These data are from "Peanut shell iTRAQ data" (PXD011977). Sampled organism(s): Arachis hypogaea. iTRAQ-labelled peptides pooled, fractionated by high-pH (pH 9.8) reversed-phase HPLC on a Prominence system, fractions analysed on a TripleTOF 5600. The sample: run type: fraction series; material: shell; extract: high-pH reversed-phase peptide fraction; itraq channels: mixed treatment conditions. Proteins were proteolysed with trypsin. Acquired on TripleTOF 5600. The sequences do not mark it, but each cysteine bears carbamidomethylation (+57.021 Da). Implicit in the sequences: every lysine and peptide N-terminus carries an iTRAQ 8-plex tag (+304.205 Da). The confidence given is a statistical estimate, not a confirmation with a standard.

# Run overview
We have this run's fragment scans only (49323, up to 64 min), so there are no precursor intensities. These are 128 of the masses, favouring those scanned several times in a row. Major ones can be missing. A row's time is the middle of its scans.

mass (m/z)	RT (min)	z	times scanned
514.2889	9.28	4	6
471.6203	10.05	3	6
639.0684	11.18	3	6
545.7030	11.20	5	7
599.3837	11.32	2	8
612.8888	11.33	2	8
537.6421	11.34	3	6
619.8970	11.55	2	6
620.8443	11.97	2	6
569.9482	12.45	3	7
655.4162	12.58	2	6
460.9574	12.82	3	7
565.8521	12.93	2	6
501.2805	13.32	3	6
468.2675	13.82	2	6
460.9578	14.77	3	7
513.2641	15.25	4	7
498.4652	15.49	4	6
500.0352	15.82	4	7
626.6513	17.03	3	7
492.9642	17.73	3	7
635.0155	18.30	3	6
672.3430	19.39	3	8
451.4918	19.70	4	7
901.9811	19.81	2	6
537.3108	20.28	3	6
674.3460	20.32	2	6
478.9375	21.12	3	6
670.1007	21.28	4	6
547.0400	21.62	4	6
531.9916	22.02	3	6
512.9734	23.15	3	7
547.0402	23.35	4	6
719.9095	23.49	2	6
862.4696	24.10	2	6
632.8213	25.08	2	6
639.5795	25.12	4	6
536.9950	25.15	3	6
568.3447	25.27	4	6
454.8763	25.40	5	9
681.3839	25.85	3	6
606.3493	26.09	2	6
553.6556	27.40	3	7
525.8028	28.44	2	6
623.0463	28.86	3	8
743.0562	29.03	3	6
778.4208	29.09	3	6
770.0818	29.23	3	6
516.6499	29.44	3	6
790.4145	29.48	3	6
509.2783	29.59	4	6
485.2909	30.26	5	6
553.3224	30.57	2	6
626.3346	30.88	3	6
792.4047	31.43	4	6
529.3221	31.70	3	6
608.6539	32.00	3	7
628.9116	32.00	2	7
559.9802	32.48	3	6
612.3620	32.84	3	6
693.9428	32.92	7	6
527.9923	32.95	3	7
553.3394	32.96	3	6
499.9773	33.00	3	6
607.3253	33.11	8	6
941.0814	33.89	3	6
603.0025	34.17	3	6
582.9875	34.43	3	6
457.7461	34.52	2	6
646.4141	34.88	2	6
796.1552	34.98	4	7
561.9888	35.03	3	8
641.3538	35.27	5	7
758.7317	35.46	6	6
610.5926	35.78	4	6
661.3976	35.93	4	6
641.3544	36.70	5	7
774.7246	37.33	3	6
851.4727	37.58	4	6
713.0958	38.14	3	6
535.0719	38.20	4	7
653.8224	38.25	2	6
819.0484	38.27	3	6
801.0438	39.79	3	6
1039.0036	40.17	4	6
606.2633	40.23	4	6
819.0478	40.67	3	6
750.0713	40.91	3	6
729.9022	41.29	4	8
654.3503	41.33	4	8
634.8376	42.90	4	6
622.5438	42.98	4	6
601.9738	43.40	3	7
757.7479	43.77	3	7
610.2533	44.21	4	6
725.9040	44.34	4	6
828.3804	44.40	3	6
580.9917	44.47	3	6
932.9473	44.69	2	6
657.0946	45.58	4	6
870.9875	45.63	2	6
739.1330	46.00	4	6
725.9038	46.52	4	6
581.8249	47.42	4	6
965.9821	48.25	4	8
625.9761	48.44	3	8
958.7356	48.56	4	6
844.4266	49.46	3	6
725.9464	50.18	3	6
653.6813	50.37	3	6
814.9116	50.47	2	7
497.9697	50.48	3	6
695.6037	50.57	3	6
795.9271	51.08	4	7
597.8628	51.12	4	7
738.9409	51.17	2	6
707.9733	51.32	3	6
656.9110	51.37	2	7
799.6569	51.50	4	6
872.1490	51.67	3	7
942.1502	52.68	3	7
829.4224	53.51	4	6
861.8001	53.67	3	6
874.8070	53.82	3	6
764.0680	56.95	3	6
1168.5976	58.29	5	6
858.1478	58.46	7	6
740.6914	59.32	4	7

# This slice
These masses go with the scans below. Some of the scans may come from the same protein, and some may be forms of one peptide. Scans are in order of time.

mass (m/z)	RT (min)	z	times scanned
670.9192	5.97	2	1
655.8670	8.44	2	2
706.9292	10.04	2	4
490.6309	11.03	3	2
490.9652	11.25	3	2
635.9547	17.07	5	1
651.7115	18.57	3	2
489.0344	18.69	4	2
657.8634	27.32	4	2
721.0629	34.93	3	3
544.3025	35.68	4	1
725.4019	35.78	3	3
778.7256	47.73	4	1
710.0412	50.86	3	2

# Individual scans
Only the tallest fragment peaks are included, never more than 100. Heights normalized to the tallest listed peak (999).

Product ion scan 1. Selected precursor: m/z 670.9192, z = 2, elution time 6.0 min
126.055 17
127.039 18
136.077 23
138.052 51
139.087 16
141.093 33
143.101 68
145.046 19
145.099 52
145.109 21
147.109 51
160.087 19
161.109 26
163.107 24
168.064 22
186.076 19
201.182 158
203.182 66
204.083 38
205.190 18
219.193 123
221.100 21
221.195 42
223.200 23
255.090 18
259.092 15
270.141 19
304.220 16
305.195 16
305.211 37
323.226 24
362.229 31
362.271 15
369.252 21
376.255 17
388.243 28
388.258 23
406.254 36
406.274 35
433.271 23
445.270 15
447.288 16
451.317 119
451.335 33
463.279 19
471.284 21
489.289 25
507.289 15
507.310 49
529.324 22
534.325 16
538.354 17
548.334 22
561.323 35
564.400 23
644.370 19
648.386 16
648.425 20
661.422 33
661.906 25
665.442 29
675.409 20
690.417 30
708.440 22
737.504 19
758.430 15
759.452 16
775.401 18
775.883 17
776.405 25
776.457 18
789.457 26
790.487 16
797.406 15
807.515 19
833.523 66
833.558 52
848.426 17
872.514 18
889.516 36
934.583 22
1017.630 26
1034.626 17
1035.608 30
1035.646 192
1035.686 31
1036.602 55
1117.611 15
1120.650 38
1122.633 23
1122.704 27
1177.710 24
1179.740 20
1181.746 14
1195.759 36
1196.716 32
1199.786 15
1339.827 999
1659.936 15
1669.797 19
Interpretation: TTPATIK isolated at M+1
Est. probability: 0.60
Source protein: Hcy-binding domain-containing protein (Ahy_A06g026462, A0A445CKI1), if the peptide is right
Ions assigned: tag ion = 305.211 | b(1) = 406.254 | y(1) = 451.317 | b(2)-H2O = 489.289 | b(2) = 507.310 | y(2) = 564.400 | y(3)-NH3 = 648.425 | prec-H2O++ = 661.422 | prec-NH3++ = 661.906 | y(3) = 665.442 | b(4) = 675.409 | b(5)-H2O = 758.430 | b(5) = 776.457 | b(6) = 889.516 | y(6) = 934.583 | prec = 1339.827

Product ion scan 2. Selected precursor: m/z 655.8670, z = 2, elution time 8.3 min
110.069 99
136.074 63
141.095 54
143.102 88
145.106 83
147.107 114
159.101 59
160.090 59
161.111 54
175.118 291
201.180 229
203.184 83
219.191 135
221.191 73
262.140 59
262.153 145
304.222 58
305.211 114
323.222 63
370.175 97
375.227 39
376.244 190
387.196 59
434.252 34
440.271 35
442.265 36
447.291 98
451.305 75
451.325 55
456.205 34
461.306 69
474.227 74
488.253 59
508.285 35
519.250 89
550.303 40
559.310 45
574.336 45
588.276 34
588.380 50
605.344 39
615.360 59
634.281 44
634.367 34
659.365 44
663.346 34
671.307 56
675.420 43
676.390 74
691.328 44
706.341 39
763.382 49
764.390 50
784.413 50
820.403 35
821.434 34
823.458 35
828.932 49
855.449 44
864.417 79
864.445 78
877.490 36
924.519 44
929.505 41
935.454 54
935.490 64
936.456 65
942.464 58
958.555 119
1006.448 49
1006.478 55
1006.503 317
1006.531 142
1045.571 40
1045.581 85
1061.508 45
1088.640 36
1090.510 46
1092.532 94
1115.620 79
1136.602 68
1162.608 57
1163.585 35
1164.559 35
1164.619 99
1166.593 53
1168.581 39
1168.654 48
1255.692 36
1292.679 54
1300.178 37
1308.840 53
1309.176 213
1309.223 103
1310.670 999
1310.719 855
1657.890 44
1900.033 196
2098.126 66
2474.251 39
Interpretation: AATGAFTPDR
Est. probability: 0.90
Source protein: BAH domain-containing protein (Ahy_B08g092440, A0A444Y401)
Ions assigned: y(1) = 175.118 | tag ion = 305.211 | y(3)-NH3 = 370.175 | b(1) = 376.244 | y(3) = 387.196 | b(2) = 447.291 | y(4) = 488.253 | b(4) = 605.344 | b(5) = 676.390 | y(6) = 706.341 | y(7) = 763.382 | b(6) = 823.458 | y(8) = 864.417 | b(7) = 924.519 | y(9) = 935.454 | b(9) = 1136.602

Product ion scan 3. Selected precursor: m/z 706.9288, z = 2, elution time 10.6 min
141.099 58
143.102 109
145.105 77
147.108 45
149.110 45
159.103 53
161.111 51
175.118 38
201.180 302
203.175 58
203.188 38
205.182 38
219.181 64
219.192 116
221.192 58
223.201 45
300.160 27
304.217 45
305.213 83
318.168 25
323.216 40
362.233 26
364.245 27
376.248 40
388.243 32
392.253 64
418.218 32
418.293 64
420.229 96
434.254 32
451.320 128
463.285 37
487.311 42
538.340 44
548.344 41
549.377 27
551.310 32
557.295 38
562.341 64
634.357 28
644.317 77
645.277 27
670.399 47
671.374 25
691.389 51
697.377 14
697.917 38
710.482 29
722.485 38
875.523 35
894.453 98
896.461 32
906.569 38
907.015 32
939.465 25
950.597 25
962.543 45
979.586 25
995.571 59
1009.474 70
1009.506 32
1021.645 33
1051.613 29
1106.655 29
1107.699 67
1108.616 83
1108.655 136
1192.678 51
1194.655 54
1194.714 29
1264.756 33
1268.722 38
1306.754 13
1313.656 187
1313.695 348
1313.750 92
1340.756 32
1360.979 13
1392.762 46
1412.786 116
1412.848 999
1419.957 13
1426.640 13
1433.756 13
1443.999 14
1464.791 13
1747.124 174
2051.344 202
Interpretation: SAVEALSK
Est. probability: 0.90
Source protein: Glycosyltransferase (Ahy_B05g079421, A0A444Z9T1)
Ions assigned: tag ion = 305.213 | a(1) = 364.245 | y(1) = 451.320 | b(2) = 463.285 | y(2) = 538.340 | b(3) = 562.341 | b(4) = 691.389 | prec-H2O++ = 697.917 | y(4) = 722.485 | b(6) = 875.523 | y(6) = 950.597 | b(7) = 962.543

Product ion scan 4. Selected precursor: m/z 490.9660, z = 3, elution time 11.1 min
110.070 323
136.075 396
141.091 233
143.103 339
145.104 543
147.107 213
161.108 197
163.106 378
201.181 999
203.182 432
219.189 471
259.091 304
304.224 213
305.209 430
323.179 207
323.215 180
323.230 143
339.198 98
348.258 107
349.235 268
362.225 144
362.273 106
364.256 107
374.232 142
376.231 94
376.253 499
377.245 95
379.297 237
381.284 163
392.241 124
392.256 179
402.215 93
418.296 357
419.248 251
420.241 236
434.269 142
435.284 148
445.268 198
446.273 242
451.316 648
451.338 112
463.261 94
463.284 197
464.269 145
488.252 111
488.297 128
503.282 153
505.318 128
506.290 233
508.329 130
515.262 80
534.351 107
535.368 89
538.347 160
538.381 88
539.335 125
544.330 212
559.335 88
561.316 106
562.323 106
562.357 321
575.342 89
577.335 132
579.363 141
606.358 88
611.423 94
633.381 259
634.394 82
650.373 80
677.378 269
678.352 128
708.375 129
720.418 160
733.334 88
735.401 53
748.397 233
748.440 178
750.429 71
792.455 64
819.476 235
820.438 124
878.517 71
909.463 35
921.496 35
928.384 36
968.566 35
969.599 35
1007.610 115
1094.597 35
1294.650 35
Interpretation: ASVAEGLSK isolated at M+1
Est. probability: 0.98
Source protein: Chalcone-flavonone isomerase family protein (Ahy_B08g091933, A0A444Y2X5)
Ions assigned: a(1) = 348.258 | b(1) = 376.253 | y(5)++ = 419.248 | a(2) = 435.284 | b(2)-H2O = 445.268 | y(1) = 451.316 | b(2) = 463.284 | a(3) = 534.351 | y(2) = 538.347 | b(3)-H2O = 544.330 | b(3) = 562.357 | b(4) = 633.381 | y(5)-H2O = 819.476 | y(7) = 1007.610

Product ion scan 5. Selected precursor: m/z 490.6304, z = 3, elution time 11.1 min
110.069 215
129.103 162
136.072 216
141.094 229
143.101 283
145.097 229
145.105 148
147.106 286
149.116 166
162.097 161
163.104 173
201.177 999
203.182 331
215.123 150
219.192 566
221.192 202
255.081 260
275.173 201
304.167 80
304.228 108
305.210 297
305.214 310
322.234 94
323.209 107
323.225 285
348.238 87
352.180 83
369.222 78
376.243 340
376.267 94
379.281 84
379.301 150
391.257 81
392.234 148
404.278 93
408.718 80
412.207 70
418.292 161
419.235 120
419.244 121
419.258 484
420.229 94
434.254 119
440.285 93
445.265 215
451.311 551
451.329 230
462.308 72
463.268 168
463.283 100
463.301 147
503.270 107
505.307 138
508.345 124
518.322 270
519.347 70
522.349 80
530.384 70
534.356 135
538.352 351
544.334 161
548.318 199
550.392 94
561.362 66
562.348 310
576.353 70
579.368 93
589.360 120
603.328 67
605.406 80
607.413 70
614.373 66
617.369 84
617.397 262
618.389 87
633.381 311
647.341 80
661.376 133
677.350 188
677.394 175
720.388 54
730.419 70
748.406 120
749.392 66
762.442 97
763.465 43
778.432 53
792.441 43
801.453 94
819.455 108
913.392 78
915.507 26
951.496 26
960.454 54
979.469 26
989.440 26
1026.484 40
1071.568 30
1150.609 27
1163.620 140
Interpretation: ASVAEGLSK
Est. probability: 0.99
Source protein: Chalcone-flavonone isomerase family protein (Ahy_B08g091933, A0A444Y2X5)
Ions assigned: tag ion = 305.214 | b(1) = 376.243 | y(5)++ = 419.258 | b(2)-H2O = 445.265 | y(1) = 451.311 | b(2) = 463.283 | a(3) = 534.356 | y(2) = 538.352 | b(3)-H2O = 544.334 | b(3) = 562.348 | b(4) = 633.381 | b(5) = 762.442 | b(6)-H2O = 801.453 | b(6) = 819.455

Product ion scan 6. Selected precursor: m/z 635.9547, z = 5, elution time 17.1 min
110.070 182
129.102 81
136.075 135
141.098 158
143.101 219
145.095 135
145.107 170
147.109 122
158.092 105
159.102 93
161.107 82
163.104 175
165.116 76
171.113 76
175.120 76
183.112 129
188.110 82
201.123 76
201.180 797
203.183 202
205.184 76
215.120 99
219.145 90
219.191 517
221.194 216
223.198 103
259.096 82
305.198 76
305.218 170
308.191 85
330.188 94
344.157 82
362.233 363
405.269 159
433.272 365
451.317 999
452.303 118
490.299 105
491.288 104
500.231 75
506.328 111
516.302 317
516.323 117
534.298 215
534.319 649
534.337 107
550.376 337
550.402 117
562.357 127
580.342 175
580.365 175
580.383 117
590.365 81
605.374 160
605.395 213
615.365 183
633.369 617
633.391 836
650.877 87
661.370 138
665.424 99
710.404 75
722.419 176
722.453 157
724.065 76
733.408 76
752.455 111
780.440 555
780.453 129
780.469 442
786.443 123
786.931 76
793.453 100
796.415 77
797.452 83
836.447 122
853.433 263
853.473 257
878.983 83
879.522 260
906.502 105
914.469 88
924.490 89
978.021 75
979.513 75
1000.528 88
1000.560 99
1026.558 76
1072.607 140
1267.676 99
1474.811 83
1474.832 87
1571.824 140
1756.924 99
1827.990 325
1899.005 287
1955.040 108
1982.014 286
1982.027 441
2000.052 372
Interpretation: GKYDIDRN(+0.98)GGAAATVAVNAGDVK
Est. probability: 0.95
Source protein: Uncharacterized protein (Ahy_B06g086102, A0A444YWP8)
Ions assigned: immonium Y = 136.075 | b(1) = 362.233 | y(1) = 451.317 | y(2) = 550.376 | y(9)-NH3++ = 580.342 | b(6)++ = 650.877 | y(3) = 665.424 | y(12)++ = 710.404 | b(16)+++ = 724.065 | b(8)++ = 786.443 | b(11)++ = 878.983 | b(14)++ = 1000.528 | b(4) = 1072.607 | b(11) = 1756.924 | b(12) = 1827.990 | b(13) = 1899.005 | b(14)-H2O = 1982.027 | b(14) = 2000.052

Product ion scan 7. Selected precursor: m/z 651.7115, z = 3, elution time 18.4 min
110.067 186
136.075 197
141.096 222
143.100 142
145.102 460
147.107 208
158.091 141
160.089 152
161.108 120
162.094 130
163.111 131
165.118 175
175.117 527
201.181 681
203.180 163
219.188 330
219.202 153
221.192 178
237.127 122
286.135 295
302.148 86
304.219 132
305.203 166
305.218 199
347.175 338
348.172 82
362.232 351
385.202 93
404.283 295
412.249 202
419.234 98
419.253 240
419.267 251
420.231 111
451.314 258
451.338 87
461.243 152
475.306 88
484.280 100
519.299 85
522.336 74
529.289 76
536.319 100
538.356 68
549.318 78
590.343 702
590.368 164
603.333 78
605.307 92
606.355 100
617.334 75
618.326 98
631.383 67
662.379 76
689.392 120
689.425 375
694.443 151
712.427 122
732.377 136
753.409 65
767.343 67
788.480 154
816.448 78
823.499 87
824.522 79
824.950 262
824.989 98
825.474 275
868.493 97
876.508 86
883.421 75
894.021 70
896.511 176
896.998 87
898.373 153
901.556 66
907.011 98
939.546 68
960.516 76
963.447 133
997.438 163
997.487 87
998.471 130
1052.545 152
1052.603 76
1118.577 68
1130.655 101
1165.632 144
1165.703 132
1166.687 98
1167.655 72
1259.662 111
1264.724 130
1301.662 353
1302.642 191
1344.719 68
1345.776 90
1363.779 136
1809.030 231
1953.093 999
Interpretation: GIDVVLNDESKR
Est. probability: 0.99
Source protein: Uncharacterized protein (Ahy_A07g037359, A0A445CIH8)
Ions assigned: y(1)-NH3 = 158.091 | y(1) = 175.117 | y(2)++ = 304.219 | b(1) = 362.232 | y(4)++ = 412.249 | y(5)-NH3++ = 461.243 | b(3) = 590.343 | b(4) = 689.425 | y(3) = 694.443 | b(5) = 788.480 | y(4) = 823.499 | b(6) = 901.556 | y(6) = 1052.545 | b(8) = 1130.655 | y(7) = 1165.632 | b(9) = 1259.662 | y(8) = 1264.724 | y(9)-H2O = 1345.776 | y(9) = 1363.779

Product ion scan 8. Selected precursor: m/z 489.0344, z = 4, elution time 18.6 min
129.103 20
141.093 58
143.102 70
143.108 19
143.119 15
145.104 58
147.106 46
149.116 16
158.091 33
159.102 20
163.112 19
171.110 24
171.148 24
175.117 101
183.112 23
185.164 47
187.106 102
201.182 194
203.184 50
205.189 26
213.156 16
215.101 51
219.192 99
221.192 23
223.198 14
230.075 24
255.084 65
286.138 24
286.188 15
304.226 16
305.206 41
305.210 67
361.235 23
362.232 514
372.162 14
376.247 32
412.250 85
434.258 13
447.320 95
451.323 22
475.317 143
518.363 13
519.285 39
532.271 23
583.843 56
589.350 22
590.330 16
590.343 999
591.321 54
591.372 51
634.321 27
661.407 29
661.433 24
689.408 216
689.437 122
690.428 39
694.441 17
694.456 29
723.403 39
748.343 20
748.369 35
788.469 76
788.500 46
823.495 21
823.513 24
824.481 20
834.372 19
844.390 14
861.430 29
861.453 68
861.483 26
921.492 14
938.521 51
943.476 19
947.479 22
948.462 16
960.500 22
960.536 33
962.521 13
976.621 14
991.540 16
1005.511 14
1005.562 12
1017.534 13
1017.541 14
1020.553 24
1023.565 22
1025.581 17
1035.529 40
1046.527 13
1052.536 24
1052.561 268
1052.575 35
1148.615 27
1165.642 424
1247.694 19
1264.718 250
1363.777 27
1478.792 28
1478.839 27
Same neutral mass as scan 7, in a different charge state and at about the same time. The peaks in common include that scan's y(1), y(3), y(4), y(4)++, y(6), y(7), y(8) and y(9).
Interpretation: GIDVVLNDESKR
Est. probability: 0.99
Source protein: Uncharacterized protein (Ahy_A07g037359, A0A445CIH8)
Ions assigned: y(1)-NH3 = 158.091 | y(1) = 175.117 | int. DV-CO = 187.106 | int. DV = 215.101 | int. ND = 230.075 | tag ion = 305.210 | b(1) = 362.232 | y(4)++ = 412.250 | a(2) = 447.320 | b(2) = 475.317 | b(3) = 590.343 | b(4) = 689.408 | y(3) = 694.456 | b(5) = 788.469 | y(4) = 823.495 | y(5)-NH3 = 921.492 | y(5) = 938.521 | y(6)-NH3 = 1035.529 | y(6) = 1052.561 | y(7)-NH3 = 1148.615 | y(7) = 1165.642 | y(8)-NH3 = 1247.694 | y(8) = 1264.718 | y(9) = 1363.777 | y(10) = 1478.792

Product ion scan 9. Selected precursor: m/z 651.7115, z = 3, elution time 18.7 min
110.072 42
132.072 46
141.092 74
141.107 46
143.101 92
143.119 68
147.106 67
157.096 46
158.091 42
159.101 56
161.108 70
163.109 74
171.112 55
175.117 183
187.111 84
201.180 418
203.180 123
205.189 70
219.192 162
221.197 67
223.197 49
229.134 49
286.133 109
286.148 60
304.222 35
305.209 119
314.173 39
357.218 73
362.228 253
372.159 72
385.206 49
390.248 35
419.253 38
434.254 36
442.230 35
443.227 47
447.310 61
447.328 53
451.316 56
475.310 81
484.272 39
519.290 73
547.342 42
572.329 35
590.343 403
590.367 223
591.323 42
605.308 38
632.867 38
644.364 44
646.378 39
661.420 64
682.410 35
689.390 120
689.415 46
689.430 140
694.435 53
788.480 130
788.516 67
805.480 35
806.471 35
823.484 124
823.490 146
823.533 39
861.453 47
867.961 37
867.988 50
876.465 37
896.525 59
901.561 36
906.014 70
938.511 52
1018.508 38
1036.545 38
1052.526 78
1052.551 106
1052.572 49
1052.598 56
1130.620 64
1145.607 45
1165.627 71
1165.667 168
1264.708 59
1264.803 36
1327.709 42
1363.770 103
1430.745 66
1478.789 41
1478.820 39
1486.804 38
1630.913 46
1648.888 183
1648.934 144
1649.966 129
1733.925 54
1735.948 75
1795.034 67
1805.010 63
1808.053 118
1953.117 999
Same precursor as scan 7 and at about the same time. Shared peaks include that scan's b(4), b(5), b(6), y(1), y(3), y(4), y(8) and y(9).
Interpretation: GIDVVLNDESKR
Est. probability: 0.99
Source protein: Uncharacterized protein (Ahy_A07g037359, A0A445CIH8)
Ions assigned: y(1)-NH3 = 158.091 | y(1) = 175.117 | tag ion = 305.209 | b(1) = 362.228 | int. VLND = 442.230 | a(2) = 447.328 | b(2) = 475.310 | b(3)-H2O = 572.329 | b(3) = 590.343 | y(8)++ = 632.867 | b(4) = 689.415 | y(3) = 694.435 | b(5) = 788.480 | y(4)-H2O = 805.480 | y(4)-NH3 = 806.471 | y(4) = 823.490 | b(6) = 901.561 | y(5) = 938.511 | y(6) = 1052.572 | b(8) = 1130.620 | y(7) = 1165.667 | y(8) = 1264.708 | y(9) = 1363.770 | y(10) = 1478.820 | prec = 1953.117

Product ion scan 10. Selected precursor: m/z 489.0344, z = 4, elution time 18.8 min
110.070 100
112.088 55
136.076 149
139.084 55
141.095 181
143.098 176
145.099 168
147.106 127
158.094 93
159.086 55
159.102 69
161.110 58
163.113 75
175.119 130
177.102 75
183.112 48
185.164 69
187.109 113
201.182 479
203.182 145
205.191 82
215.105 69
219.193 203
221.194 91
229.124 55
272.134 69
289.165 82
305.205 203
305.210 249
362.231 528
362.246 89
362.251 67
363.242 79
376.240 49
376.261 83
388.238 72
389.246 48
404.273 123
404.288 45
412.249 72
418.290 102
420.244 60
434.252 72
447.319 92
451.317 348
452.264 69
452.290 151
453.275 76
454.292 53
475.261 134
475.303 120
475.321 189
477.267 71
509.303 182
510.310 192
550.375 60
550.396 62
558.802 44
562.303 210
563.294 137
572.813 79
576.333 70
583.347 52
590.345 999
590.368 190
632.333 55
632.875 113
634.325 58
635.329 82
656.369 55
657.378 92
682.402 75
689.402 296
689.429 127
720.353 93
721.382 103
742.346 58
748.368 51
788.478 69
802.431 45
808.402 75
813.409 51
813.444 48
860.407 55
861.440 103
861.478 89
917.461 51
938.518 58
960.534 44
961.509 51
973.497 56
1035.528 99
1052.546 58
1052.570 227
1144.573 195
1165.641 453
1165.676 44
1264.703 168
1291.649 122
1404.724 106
The same precursor as scan 8 and at about the same time. Recurring here: scan 8's b(4), b(5), y(1), y(4)++, y(5), y(6), y(7) and y(8).
Interpretation: GIDVVLNDESKR
Est. probability: 0.99
Source protein: Uncharacterized protein (Ahy_A07g037359, A0A445CIH8)
Ions assigned: immonium R-NH3 = 112.088 | y(1)-NH3 = 158.094 | y(1) = 175.119 | tag ion = 305.210 | b(1) = 362.231 | y(4)++ = 412.249 | a(2) = 447.319 | b(2) = 475.321 | b(3) = 590.345 | y(9)++ = 682.402 | b(4) = 689.402 | b(5) = 788.478 | y(5) = 938.518 | y(6)-NH3 = 1035.528 | y(6) = 1052.570 | y(7) = 1165.641 | y(8) = 1264.703

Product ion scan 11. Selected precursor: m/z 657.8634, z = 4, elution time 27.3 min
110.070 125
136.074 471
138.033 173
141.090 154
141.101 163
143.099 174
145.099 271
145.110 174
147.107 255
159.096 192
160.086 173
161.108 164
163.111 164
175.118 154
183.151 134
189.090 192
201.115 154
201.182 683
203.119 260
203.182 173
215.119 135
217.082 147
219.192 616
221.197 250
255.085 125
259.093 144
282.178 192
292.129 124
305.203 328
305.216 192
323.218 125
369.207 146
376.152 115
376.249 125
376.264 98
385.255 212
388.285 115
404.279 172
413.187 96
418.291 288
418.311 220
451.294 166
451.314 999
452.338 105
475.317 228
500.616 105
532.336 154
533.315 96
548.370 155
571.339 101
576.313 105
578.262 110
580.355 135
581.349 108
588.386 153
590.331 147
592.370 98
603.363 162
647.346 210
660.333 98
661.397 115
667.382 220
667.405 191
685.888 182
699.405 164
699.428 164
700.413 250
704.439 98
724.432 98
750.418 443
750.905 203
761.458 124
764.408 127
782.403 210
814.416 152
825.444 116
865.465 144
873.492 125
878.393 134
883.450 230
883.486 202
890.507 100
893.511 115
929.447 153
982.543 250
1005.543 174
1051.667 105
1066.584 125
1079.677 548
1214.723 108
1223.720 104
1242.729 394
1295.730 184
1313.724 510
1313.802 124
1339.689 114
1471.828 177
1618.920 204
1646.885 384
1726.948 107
Interpretation: LNDKYQEFVTDSEK
Est. probability: 0.99
Source protein: Uncharacterized protein (Ahy_A07g037359, A0A445CIH8)
Ions assigned: immonium Y = 136.074 | b(1) = 418.291 | y(1) = 451.314 | b(2) = 532.336 | y(2) = 580.355 | y(3) = 667.382 | b(6)++ = 685.888 | b(7)++ = 750.418 | y(4)-H2O = 764.408 | y(4) = 782.403 | y(5)-H2O = 865.465 | b(9)++ = 873.492 | y(5) = 883.450 | y(6) = 982.543 | a(4) = 1051.667 | b(4) = 1079.677 | a(5) = 1214.723 | b(5) = 1242.729 | b(8) = 1646.885

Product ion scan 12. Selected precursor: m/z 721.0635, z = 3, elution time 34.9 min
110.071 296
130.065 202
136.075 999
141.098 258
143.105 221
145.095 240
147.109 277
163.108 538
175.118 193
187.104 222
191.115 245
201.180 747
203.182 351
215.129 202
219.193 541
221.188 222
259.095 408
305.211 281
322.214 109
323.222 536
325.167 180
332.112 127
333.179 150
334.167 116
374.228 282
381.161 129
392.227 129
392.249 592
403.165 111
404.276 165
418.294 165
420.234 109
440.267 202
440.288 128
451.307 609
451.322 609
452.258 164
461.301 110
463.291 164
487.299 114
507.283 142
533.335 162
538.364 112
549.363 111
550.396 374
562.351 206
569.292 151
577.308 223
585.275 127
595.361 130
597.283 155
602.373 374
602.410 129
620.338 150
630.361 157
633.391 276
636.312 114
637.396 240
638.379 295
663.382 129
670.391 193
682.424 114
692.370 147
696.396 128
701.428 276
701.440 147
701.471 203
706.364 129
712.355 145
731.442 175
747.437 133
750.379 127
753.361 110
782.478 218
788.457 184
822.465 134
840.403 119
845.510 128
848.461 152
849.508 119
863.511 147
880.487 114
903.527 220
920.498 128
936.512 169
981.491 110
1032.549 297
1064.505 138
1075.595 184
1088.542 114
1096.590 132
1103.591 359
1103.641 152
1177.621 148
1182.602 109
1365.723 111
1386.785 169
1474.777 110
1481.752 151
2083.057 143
Interpretation: SPIVSDEAFETMVK
Est. probability: 0.99
Source protein: TOG domain-containing protein (Ahy_A06g027591, A0A445CP60)
Ions assigned: b(1) = 392.249 | y(1) = 451.322 | a(2) = 461.301 | y(2) = 550.396 | b(3) = 602.373 | b(4) = 701.440 | y(4) = 782.478 | b(6) = 903.527 | b(7) = 1032.549 | a(8) = 1075.595 | b(8) = 1103.591

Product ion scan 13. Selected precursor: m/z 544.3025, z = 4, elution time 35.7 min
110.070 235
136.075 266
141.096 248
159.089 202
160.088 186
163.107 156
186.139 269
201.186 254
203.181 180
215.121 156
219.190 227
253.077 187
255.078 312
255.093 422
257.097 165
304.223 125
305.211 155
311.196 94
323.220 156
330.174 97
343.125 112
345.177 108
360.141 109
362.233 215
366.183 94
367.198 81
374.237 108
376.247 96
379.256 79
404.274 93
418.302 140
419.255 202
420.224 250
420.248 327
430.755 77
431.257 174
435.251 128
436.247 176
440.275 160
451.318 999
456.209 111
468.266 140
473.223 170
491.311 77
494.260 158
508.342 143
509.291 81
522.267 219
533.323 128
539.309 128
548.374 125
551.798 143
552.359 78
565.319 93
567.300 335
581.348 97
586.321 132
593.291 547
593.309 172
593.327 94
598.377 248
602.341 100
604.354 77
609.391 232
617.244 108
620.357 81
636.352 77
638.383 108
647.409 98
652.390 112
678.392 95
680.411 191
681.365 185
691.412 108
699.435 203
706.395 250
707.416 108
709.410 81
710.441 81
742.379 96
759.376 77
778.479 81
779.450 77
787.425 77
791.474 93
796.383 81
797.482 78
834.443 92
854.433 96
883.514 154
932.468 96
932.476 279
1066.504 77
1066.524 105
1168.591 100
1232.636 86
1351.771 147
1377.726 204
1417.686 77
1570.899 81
Interpretation: GCALQCAILSPTFK
Est. probability: 0.99
Source protein: Uncharacterized protein (Ahy_A07g037359, A0A445CIH8)
Ions assigned: tag ion = 305.211 | b(1) = 362.233 | y(1) = 451.318 | a(2) = 494.260 | b(2) = 522.267 | b(3) = 593.309 | y(2) = 598.377 | a(4) = 678.392 | y(3) = 699.435 | b(4) = 706.395 | y(4)-H2O = 778.479 | y(4)-NH3 = 779.450 | b(5) = 834.443 | y(5) = 883.514

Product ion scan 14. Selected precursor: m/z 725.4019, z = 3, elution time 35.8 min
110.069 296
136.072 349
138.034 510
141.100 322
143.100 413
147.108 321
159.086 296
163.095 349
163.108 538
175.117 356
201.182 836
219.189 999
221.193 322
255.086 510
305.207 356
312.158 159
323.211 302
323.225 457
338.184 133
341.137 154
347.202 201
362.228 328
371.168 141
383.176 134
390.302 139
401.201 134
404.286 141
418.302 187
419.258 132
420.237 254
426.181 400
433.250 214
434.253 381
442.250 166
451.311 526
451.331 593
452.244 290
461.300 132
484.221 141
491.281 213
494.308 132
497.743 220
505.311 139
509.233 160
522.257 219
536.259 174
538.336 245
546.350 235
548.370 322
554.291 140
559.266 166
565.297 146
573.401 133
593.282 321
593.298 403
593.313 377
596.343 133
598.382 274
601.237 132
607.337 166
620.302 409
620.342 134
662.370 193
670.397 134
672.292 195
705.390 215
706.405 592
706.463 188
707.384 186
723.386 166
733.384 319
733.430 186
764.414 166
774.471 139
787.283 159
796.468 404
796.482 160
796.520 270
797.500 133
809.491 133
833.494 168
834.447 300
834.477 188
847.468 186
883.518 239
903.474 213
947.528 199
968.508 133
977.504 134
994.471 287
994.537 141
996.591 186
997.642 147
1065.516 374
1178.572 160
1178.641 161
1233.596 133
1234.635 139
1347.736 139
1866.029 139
The same neutral mass as scan 13, in a different charge state and at about the same time. Recurring here: that scan's b(1), b(2), b(3), b(5), y(1), y(2) and y(5).
Interpretation: GCALQCAILSPTFK
Est. probability: 0.99
Source protein: Uncharacterized protein (Ahy_A07g037359, A0A445CIH8)
Ions assigned: b(1) = 362.228 | y(5)-H2O++ = 433.250 | y(1) = 451.311 | b(2) = 522.257 | y(7)-H2O++ = 546.350 | a(3) = 565.297 | b(3) = 593.298 | y(2) = 598.382 | y(9)-NH3++ = 662.370 | y(4) = 796.482 | b(5) = 834.447 | y(5) = 883.518 | b(6) = 994.471 | y(6) = 996.591 | b(7) = 1065.516 | b(8) = 1178.572

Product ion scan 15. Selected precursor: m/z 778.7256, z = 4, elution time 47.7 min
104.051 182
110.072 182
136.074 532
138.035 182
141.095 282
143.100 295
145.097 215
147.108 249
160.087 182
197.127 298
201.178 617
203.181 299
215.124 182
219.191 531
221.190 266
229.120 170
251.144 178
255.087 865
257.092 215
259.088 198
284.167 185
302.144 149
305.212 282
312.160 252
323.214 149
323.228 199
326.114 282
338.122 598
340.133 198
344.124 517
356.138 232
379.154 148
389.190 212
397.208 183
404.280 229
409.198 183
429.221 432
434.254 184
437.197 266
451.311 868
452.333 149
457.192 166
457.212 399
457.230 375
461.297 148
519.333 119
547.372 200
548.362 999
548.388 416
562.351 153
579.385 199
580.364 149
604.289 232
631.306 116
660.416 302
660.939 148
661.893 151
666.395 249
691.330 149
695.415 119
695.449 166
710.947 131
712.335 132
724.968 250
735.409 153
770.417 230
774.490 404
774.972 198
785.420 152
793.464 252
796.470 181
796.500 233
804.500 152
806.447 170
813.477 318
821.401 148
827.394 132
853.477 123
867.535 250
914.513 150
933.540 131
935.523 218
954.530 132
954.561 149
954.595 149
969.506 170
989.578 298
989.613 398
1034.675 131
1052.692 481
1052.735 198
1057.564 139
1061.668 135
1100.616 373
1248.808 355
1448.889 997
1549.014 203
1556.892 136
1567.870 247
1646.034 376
Interpretation: KTTIPVAEVVYGALAPVDVQK isolated at M+1
Est. probability: 0.85
Source protein: Uncharacterized protein (Ahy_A07g037359, A0A445CIH8)
Ions assigned: immonium Y = 136.074 | tag ion = 305.212 | y(1) = 451.311 | b(3)-H2O++ = 461.297 | y(2)-NH3 = 562.351 | y(2) = 579.385 | b(7)++ = 660.416 | b(9)++ = 774.490 | y(4) = 793.464 | y(6) = 989.578 | b(4)-H2O = 1034.675 | b(4) = 1052.692 | b(6) = 1248.808 | b(8) = 1448.889

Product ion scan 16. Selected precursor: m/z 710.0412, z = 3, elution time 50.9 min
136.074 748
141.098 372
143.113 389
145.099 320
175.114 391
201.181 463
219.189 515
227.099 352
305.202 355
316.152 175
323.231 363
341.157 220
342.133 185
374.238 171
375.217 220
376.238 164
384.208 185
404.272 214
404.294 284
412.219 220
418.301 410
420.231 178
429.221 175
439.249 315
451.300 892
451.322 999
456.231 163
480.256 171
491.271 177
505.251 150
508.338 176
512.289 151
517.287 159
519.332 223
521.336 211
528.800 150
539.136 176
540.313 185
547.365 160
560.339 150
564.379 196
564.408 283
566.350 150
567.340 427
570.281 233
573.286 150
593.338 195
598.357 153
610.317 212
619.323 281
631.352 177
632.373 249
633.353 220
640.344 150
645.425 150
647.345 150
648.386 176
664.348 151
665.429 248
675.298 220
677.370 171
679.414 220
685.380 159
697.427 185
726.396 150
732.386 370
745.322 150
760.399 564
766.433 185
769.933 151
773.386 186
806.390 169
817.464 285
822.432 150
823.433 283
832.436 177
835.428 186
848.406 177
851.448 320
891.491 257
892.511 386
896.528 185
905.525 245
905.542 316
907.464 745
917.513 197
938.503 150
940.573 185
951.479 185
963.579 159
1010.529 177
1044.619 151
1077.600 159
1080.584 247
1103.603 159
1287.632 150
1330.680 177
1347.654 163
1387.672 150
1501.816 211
Interpretation: none found

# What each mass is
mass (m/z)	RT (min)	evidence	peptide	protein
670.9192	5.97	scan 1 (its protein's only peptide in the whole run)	TTPATIK isolated at M+1 (uncertain)	Hcy-binding domain-containing protein (A0A445CKI1), if the peptide is right (rests on one peptide)
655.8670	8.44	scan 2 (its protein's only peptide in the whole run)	AATGAFTPDR	BAH domain-containing protein (A0A444Y401) (rests on one peptide)
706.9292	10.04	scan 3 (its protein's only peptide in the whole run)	SAVEALSK	Glycosyltransferase (A0A444Z9T1) (rests on one peptide)
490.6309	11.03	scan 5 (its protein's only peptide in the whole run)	ASVAEGLSK	Chalcone-flavonone isomerase family protein (A0A444Y2X5) (rests on one peptide)
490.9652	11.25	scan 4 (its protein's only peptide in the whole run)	ASVAEGLSK isolated at M+1	Chalcone-flavonone isomerase family protein (A0A444Y2X5) (rests on one peptide)
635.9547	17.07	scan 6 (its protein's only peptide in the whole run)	GKYDIDRN(+0.98)GGAAATVAVNAGDVK	Uncharacterized protein (A0A444YWP8) (rests on one peptide)
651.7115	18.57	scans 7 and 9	GIDVVLNDESKR	Uncharacterized protein (A0A445CIH8)
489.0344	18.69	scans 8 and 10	GIDVVLNDESKR	Uncharacterized protein (A0A445CIH8)
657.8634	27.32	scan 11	LNDKYQEFVTDSEK	Uncharacterized protein (A0A445CIH8)
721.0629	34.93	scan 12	SPIVSDEAFETMVK	TOG domain-containing protein (A0A445CP60)
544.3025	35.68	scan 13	GCALQCAILSPTFK	Uncharacterized protein (A0A445CIH8)
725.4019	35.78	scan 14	GCALQCAILSPTFK	Uncharacterized protein (A0A445CIH8)
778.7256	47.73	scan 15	KTTIPVAEVVYGALAPVDVQK isolated at M+1	Uncharacterized protein (A0A445CIH8)
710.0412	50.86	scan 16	unlabelled	-

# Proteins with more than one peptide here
- Scans 7, 8, 9, 10, 11, 13, 14 and 15: 4 peptides of Uncharacterized protein (Ahy_A07g037359, A0A445CIH8). These scans cover residues 22-33, 372-385, 591-611 and 647-660 of its 1769 residues.